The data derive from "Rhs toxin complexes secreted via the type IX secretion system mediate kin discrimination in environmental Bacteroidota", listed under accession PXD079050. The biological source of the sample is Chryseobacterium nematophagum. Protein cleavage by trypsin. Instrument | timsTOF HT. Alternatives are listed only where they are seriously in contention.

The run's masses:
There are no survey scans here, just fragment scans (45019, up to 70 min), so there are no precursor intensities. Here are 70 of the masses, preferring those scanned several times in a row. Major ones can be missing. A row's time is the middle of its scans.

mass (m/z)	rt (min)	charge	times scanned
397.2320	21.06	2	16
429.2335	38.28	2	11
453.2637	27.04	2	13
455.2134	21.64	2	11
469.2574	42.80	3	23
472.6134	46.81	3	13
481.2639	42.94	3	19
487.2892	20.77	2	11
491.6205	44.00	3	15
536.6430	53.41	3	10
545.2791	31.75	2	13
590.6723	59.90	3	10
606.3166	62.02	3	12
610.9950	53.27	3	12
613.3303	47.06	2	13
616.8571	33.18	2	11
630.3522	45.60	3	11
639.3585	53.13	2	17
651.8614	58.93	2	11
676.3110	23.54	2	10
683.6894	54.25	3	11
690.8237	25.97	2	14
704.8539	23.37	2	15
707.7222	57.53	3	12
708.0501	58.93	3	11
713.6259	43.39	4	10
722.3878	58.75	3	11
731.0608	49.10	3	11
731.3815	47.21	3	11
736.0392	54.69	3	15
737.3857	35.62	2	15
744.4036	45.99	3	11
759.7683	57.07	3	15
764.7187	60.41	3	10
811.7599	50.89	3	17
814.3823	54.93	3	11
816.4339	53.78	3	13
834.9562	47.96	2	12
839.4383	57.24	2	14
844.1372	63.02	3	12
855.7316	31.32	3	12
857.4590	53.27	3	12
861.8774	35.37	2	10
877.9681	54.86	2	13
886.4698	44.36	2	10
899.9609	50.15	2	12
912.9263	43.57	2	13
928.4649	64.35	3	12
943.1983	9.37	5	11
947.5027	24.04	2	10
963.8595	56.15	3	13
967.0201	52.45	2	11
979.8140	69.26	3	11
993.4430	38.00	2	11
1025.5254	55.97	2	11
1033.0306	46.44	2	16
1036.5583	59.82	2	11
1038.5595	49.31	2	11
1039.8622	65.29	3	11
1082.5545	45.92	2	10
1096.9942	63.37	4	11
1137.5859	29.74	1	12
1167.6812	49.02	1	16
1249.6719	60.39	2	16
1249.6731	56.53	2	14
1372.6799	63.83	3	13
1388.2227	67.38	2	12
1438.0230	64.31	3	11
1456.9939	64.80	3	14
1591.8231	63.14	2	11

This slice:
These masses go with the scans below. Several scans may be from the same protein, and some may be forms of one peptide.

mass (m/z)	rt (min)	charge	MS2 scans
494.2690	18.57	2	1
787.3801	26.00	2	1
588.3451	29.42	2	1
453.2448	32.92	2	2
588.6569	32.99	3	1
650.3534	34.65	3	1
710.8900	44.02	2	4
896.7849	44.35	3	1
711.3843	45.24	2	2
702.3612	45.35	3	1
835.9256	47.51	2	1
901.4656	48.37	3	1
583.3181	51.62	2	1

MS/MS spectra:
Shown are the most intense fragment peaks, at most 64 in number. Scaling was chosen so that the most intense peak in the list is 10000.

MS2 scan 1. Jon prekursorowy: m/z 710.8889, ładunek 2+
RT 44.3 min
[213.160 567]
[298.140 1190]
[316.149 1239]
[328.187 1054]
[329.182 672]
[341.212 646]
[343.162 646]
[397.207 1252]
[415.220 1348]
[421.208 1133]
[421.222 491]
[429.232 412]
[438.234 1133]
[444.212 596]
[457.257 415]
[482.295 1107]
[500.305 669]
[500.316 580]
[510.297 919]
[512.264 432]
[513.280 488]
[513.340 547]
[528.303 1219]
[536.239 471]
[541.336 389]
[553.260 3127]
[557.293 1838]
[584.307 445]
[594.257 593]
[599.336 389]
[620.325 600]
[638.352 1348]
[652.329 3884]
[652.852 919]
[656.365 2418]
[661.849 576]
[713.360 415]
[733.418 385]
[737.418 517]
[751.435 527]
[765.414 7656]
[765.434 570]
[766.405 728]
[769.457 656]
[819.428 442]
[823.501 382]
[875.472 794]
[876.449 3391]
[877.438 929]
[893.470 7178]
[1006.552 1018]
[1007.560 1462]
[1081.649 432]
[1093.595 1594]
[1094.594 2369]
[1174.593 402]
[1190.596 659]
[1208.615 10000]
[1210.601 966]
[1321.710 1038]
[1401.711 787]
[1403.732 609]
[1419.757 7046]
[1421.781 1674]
Rank 1: VLDSLQLVDQYK [99%]
Marked peaks:
438.234 → y3
553.260 → y4
652.329 → y5
765.414 → y6
893.470 → y7
1006.552 → y8
1093.595 → y9
1208.615 → y10
1321.710 → y11
213.160 → b2
328.187 → b3
415.220 → b4
528.303 → b5
656.365 → b6
769.457 → b7
421.208 → y3-17
536.239 → y4-17
875.472 → y7-18
876.449 → y7-17
1190.596 → y10-18
652.852 → y11-17^2+
397.207 → b4-18
510.297 → b5-18
638.352 → b6-18
751.435 → b7-18
1094.594 → b10-17
500.305 → a5
298.140 → internal-LDS-18
316.149 → internal-LDS
329.182 → internal-SLQ
343.162 → internal-VDQ
429.232 → internal-LDSL
444.212 → internal-DSLQ

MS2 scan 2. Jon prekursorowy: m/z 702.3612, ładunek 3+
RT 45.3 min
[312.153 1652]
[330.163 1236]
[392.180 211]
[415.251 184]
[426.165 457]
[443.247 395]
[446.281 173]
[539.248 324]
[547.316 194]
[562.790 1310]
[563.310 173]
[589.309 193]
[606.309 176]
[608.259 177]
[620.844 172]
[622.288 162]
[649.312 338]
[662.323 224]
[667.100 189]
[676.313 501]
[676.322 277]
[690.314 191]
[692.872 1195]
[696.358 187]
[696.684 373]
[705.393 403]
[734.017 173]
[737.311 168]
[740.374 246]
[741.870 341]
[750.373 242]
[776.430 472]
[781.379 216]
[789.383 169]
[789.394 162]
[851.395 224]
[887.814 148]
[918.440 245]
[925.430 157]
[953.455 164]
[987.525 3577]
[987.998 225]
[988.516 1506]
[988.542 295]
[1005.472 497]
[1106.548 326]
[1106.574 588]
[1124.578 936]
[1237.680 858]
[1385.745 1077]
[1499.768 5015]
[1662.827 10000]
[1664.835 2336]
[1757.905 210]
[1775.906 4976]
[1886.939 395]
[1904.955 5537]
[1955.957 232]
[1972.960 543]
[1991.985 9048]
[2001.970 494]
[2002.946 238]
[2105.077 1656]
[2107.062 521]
Rank 1: ISELYDFIHPNASATATVR [99%]
Marked peaks:
446.281 → y4
547.316 → y5
705.393 → y7
776.430 → y8
987.525 → y10
1124.578 → y11
562.790 → y11^2+
1237.680 → y12
692.872 → y13^2+
1499.768 → y14
750.373 → y14^2+
1662.827 → y15
1775.906 → y16
1904.955 → y17
1991.985 → y18
330.163 → b3
443.247 → b4
606.309 → b5
1106.574 → y11-18
741.870 → y14-17^2+
1757.905 → y16-18
1886.939 → y17-18
987.998 → y18-17^2+
312.153 → b3-18
696.358 → precursor-18^3+
696.684 → precursor-17^3+
2105.077 → precursor
392.180 → internal-LYD
426.165 → internal-YDF
539.248 → internal-LYDF

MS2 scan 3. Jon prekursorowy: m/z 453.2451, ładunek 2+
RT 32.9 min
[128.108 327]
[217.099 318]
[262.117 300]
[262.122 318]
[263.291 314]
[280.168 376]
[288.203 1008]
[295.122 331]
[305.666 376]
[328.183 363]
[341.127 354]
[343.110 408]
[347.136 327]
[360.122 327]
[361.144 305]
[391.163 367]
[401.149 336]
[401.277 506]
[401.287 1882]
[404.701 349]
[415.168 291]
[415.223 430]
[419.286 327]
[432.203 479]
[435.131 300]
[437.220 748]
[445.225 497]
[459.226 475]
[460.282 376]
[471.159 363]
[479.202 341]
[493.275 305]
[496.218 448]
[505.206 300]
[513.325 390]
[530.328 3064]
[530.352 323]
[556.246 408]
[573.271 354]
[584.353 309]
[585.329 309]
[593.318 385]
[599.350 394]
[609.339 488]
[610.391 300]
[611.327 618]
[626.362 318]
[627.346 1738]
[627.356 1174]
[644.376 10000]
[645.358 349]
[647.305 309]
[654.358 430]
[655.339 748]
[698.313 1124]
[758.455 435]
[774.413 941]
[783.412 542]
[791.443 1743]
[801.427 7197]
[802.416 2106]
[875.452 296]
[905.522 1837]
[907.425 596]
Rank 1: NFNEILR [99%]
Marked peaks:
288.203 → y2
401.287 → y3
530.328 → y4
644.376 → y5
791.443 → y6
262.117 → b2
505.206 → b4
626.362 → y5-18
627.346 → y5-17
774.413 → y6-17
391.163 → internal-FNE

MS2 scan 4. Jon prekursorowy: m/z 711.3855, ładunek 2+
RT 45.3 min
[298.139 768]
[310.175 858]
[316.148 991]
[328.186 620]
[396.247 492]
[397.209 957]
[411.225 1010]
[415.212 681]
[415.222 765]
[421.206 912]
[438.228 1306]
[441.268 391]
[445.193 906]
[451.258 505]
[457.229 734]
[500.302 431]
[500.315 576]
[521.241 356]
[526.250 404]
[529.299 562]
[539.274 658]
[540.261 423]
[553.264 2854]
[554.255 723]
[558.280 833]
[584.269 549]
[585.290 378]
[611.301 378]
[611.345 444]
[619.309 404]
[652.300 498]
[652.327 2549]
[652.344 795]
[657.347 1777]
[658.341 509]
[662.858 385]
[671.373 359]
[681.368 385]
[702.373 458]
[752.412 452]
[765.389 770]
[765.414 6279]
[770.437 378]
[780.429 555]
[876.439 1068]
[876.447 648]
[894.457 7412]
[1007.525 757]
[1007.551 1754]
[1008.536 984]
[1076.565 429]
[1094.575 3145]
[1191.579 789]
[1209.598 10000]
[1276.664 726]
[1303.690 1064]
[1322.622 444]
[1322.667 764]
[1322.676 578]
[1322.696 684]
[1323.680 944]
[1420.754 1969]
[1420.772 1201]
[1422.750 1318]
Relative to scan 1, the neutral mass is about 0.99 Da heavier. Shared peaks include that scan's b3, b4, y3, y4, y5 and y6. Shifted by that mass: that scan's b6 to 657.347, b7 to 770.437, y7 to 894.457, y8 to 1007.551, y9 to 1094.575.
Rank 1: VLDSLQ(deam)LVDQYK [99%]
Marked peaks:
310.175 → y2
438.228 → y3
553.264 → y4
652.327 → y5
765.414 → y6
894.457 → y7
1007.551 → y8
1094.575 → y9
1209.598 → y10
1322.676 → y11
328.186 → b3
415.222 → b4
657.347 → b6
770.437 → b7
421.206 → y3-17
876.447 → y7-18
1076.565 → y9-18
539.274 → y9-17^2+
1191.579 → y10-18
397.209 → b4-18
752.412 → b7-18
702.373 → precursor-18^2+
298.139 → internal-LDS-18
316.148 → internal-LDS
445.193 → internal-DSLQ(deam)
457.229 → internal-Q(deam)LVD

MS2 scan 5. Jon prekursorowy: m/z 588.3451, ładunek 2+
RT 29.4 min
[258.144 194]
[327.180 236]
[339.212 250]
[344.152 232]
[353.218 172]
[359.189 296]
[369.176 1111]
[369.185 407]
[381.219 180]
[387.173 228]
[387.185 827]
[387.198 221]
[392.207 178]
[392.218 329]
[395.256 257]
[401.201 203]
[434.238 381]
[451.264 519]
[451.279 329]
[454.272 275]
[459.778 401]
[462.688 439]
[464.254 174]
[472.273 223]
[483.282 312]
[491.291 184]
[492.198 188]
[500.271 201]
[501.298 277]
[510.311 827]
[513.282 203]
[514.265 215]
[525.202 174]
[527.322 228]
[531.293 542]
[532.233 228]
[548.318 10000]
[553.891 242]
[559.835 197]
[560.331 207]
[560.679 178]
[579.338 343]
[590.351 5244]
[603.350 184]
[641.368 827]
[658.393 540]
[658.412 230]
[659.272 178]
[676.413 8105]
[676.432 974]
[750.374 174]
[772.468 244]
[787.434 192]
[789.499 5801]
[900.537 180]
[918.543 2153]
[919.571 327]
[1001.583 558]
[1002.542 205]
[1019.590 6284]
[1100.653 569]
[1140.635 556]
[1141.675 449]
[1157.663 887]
Rank 1: GVTEIKPYLR [99%]
Marked peaks:
451.264 → y3
548.318 → y4
676.413 → y5
789.499 → y6
395.256 → y6^2+
918.543 → y7
459.778 → y7^2+
1019.590 → y8
559.835 → y9^2+
258.144 → b3
387.185 → b4
500.271 → b5
1001.583 → b9
434.238 → y3-17
531.293 → y4-17
772.468 → y6-17
900.537 → y7-18
1002.542 → y8-17
501.298 → y8-18^2+
1100.653 → y9-18
369.176 → b4-18
579.338 → precursor-18^2+
560.331 → y9^2+ M+1

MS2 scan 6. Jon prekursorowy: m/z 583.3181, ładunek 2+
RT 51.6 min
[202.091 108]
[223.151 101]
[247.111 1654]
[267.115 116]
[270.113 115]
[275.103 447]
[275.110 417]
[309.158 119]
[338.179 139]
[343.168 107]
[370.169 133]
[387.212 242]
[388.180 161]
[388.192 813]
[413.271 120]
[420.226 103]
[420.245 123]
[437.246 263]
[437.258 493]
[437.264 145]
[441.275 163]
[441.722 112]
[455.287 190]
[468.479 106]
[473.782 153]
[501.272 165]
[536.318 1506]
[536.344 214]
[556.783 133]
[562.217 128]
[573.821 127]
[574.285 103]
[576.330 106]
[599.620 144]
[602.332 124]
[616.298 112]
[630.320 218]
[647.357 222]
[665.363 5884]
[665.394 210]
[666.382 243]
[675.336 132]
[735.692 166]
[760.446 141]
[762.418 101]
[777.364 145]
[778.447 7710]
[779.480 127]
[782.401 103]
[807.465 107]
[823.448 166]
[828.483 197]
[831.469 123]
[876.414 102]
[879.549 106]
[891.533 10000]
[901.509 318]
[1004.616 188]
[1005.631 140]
Rank 1: AKSVDEFNKK [80%]
Marked peaks:
536.318 → y4
665.363 → y5
501.272 → b5
630.320 → b6
777.364 → b7
647.357 → y5-18

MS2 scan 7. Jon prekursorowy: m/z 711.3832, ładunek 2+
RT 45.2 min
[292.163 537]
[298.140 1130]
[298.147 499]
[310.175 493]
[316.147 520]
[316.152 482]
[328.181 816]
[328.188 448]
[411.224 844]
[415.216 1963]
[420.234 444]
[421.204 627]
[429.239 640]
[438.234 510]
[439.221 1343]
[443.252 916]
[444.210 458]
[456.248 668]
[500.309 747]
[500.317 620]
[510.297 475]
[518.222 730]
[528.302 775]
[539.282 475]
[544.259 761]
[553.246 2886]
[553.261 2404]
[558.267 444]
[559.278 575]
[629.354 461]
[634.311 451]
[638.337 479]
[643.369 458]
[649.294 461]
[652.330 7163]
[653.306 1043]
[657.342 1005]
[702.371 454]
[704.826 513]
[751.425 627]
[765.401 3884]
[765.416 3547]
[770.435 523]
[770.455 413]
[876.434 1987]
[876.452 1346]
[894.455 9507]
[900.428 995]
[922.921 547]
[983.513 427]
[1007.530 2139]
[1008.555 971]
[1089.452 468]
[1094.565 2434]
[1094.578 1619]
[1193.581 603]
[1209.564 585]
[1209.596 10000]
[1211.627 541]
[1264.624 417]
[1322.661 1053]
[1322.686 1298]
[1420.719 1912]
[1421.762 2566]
Same precursor as scan 4 and at about the same time. Recurring here: that scan's y4, y5, y6, y7, y8, y9, y10 and y11.
Rank 1: VLDSLQ(deam)LVDQYK [99%]
Marked peaks:
310.175 → y2
438.234 → y3
553.261 → y4
652.330 → y5
765.416 → y6
894.455 → y7
1007.530 → y8
1094.578 → y9
1209.596 → y10
1322.686 → y11
328.188 → b3
415.216 → b4
528.302 → b5
657.342 → b6
770.435 → b7
292.163 → y2-18
421.204 → y3-17
634.311 → y5-18
876.452 → y7-18
439.221 → y7-17^2+
539.282 → y9-17^2+
510.297 → b5-18
500.309 → a5
629.354 → a6
702.371 → precursor-18^2+
298.140 → internal-LDS-18
316.152 → internal-LDS
443.252 → internal-SLQ(deam)L
456.248 → internal-LVDQ

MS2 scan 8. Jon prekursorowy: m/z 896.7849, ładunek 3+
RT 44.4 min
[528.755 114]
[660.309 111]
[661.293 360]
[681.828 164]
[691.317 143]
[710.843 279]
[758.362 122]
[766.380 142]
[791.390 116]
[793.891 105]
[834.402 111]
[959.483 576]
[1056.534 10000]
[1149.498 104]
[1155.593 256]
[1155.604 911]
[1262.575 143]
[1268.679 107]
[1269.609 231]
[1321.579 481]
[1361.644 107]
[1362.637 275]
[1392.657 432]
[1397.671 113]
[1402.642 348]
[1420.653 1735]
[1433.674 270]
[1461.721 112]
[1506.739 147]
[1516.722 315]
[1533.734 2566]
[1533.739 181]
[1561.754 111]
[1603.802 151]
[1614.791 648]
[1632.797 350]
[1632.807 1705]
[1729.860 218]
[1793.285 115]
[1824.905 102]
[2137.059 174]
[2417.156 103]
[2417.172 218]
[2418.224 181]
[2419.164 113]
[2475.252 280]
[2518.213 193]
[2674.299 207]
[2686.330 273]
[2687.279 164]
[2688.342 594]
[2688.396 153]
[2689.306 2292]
Rank 1: VATPVNWHDGEDVIVPPAVSTEEAR [90%]
Marked peaks:
791.390 → y7
959.483 → y9
1056.534 → y10
1155.604 → y11
1268.679 → y12
2417.172 → y22
2518.213 → y23
1321.579 → b12
661.293 → b12^2+
1420.653 → b13
1533.734 → b14
1632.797 → b15
1729.860 → b16
1402.642 → b13-18
1516.722 → b14-17
758.362 → b14-18^2+
1614.791 → b15-18
1392.657 → a13
2688.342 → precursor

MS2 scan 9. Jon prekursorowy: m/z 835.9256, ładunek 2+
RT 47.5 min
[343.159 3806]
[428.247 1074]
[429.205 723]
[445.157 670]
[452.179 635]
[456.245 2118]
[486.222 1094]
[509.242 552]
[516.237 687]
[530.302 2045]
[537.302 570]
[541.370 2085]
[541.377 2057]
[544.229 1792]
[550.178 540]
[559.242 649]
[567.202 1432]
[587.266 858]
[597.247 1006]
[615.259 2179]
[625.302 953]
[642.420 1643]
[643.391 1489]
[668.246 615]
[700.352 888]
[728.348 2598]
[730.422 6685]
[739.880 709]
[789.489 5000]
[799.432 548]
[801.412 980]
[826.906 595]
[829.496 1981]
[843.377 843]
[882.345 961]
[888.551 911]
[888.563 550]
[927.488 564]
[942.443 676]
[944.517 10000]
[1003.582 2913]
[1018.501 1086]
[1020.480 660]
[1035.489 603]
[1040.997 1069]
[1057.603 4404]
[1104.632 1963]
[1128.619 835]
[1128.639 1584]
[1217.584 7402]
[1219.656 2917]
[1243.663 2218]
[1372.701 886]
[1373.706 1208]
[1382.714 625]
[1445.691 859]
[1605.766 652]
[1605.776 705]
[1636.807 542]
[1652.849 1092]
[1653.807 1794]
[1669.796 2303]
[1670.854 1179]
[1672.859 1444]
Rank 1: SSNYDTDVFTPLIAK [99%]
Marked peaks:
541.370 → y5
642.420 → y6
789.489 → y7
888.551 → y8
1003.582 → y9
1104.632 → y10
1219.656 → y11
1382.714 → y12
452.179 → b4
567.202 → b5
668.246 → b6
882.345 → b8
739.880 → y13-18^2+
550.178 → b5-17
826.906 → precursor-18^2+
Further peaks fit a co-eluting peptide: VQDLPGDFYTNYLK, charge 2, m/z 836.92; its peaks: b3 343.159, b4 456.245, y4 537.302, y6 801.412, y10 1217.584, y12 1445.691

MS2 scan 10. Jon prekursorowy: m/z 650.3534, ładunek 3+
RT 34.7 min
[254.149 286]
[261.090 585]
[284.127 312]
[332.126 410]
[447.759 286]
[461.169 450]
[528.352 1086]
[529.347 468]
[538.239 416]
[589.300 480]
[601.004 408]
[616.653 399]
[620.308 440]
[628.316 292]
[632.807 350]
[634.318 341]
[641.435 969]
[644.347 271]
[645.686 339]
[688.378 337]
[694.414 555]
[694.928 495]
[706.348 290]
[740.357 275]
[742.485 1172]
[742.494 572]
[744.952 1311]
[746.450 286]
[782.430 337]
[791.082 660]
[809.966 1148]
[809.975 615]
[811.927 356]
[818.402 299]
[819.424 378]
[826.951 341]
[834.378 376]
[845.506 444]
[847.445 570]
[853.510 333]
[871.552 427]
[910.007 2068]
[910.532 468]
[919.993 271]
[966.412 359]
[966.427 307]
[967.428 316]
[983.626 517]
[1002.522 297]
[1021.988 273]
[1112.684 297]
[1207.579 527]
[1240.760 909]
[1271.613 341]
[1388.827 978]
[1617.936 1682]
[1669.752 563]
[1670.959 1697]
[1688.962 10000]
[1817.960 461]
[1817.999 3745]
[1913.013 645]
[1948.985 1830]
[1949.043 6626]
Rank 1: MEAETFKEIQTLGPVKK [99%]
Marked peaks:
528.352 → y5
641.435 → y6
742.485 → y7
983.626 → y9
1112.684 → y10
1240.760 → y11
694.414 → y12^2+
744.952 → y13^2+
1617.936 → y14
1688.962 → y15
1817.999 → y16
261.090 → b2
332.126 → b3
461.169 → b4
966.427 → b8
1207.579 → b10
853.510 → y8-17
1670.959 → y15-18
644.347 → precursor-18^3+
1949.043 → precursor
254.149 → internal-GPV
967.428 → b8 M+1

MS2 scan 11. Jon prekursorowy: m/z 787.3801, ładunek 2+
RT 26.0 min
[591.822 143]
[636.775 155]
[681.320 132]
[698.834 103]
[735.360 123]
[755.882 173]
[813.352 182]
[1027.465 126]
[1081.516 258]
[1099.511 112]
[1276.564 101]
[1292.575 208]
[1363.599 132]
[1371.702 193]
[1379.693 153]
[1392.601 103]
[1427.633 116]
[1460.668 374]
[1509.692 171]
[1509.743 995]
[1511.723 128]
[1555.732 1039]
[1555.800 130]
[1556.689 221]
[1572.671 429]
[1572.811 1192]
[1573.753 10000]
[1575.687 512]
Rank 1: LPAQHVDTGM(ox)GFER [90%]
Marked peaks:
813.352 → y7
1027.465 → y9
1292.575 → y11
1363.599 → y12
1460.668 → y13
1573.753 → precursor

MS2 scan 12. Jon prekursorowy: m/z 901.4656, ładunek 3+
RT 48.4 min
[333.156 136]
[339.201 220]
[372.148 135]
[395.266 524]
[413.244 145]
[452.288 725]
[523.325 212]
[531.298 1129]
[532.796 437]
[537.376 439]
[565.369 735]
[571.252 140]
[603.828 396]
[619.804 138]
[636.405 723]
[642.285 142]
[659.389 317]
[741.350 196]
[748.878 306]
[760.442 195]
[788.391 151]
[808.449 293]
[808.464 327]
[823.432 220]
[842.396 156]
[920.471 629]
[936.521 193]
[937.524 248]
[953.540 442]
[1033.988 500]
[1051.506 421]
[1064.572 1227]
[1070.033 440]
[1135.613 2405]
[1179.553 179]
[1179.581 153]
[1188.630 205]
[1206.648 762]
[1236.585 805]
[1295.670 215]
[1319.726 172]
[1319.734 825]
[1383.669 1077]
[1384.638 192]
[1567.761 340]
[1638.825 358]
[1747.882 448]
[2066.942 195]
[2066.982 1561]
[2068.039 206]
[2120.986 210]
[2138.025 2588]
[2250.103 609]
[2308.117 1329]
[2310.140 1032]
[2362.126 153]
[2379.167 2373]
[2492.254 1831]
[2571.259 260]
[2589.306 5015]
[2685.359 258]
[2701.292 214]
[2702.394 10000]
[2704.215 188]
Rank 1: IPIAGIAGDQQAALFGQMC(cam)TKPGMVK [99%]
Marked peaks:
531.298 → y5
659.389 → y6
760.442 → y7
920.471 → y8
1051.506 → y9
1179.581 → y10
1236.585 → y11
1383.669 → y12
748.878 → y13^2+
1567.761 → y14
1638.825 → y15
2066.982 → y19
1033.988 → y19^2+
2138.025 → y20
2308.117 → y22
2379.167 → y23
2492.254 → y24
2589.306 → y25
395.266 → b4
452.288 → b5
565.369 → b6
636.405 → b7
808.464 → b9
936.521 → b10
1064.572 → b11
1135.613 → b12
1206.648 → b13
1319.734 → b14
2120.986 → y20-17
2362.126 → y23-17
2571.259 → y25-18
1188.630 → b13-18
537.376 → a6
2702.394 → precursor
333.156 → internal-FGQ
339.201 → internal-PIAG
523.325 → internal-PIAGIA

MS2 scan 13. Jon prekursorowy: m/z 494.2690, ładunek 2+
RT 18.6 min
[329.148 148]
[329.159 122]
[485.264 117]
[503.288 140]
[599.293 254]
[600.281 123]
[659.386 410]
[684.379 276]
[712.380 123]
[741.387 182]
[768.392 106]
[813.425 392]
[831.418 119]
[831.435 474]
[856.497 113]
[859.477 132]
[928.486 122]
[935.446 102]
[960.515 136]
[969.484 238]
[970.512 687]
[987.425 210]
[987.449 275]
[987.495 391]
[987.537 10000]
Rank 1: no reliable match

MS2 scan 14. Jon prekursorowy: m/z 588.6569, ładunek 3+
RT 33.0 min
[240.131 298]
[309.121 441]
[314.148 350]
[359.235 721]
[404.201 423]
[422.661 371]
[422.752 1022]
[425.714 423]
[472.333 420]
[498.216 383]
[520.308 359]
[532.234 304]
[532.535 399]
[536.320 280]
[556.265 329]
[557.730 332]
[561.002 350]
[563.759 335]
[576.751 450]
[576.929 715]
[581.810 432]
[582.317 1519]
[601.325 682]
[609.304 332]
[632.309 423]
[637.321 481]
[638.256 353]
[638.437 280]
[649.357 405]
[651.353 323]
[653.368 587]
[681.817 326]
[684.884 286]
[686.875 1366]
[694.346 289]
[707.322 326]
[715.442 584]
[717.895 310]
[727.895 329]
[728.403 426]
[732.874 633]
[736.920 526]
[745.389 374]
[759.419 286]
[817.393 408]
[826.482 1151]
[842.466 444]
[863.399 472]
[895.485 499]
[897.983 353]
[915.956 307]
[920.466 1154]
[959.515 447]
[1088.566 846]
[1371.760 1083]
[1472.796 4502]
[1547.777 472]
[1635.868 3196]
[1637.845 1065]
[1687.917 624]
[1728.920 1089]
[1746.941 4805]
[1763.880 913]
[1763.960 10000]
Rank 1: KYTGILEDEKDIAIR [99%]
Marked peaks:
359.235 → y3
472.333 → y4
715.442 → y6
422.752 → y7^2+
959.515 → y8
1088.566 → y9
601.325 → y10^2+
1371.760 → y12
1472.796 → y13
1635.868 → y14
920.466 → b8
826.482 → y7-18
649.357 → y11-17^2+
727.895 → y13-18^2+
694.346 → b12-18^2+
1763.960 → precursor
728.403 → y13-18^2+ M+1

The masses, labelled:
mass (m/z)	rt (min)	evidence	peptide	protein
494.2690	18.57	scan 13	unknown	-
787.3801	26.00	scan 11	LPAQHVDTGM(ox)GFER	alaS
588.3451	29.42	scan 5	GVTEIKPYLR	Peroxiredoxin (A0A3M7L7N2)
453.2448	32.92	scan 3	NFNEILR	Peroxiredoxin (A0A3M7L7N2)
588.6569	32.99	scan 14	KYTGILEDEKDIAIR	alaS
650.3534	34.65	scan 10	MEAETFKEIQTLGPVKK	Cell division protein FtsX (A0A3M7L782)
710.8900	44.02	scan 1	VLDSLQLVDQYK	Peroxiredoxin (A0A3M7L7N2)
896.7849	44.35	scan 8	VATPVNWHDGEDVIVPPAVSTEEAR	Peroxiredoxin (A0A3M7L7N2)
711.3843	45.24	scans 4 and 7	VLDSLQ(deam)LVDQYK	Peroxiredoxin (A0A3M7L7N2)
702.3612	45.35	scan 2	ISELYDFIHPNASATATVR	Peroxiredoxin (A0A3M7L7N2)
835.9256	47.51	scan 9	SSNYDTDVFTPLIAK	alaS
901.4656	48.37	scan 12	IPIAGIAGDQQAALFGQMC(cam)TKPGMVK	glpK
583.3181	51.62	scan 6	AKSVDEFNKK (uncertain)	Cell division protein FtsX (A0A3M7L782), if the peptide is right

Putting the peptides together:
- Scans 1, 2, 3, 4, 5, 7 and 8: 5 peptides of Peroxiredoxin (D1632_16730, A0A3M7L7N2). These scans cover residues 104-122, 146-189 and 195-204 of its 211 residues.
- Scans 9, 11 and 14: 3 peptides of Alanine--tRNA ligase (alaS, A0A3M7LAR5). These scans cover residues 228-241, 250-264 and 272-286 of its 867 residues.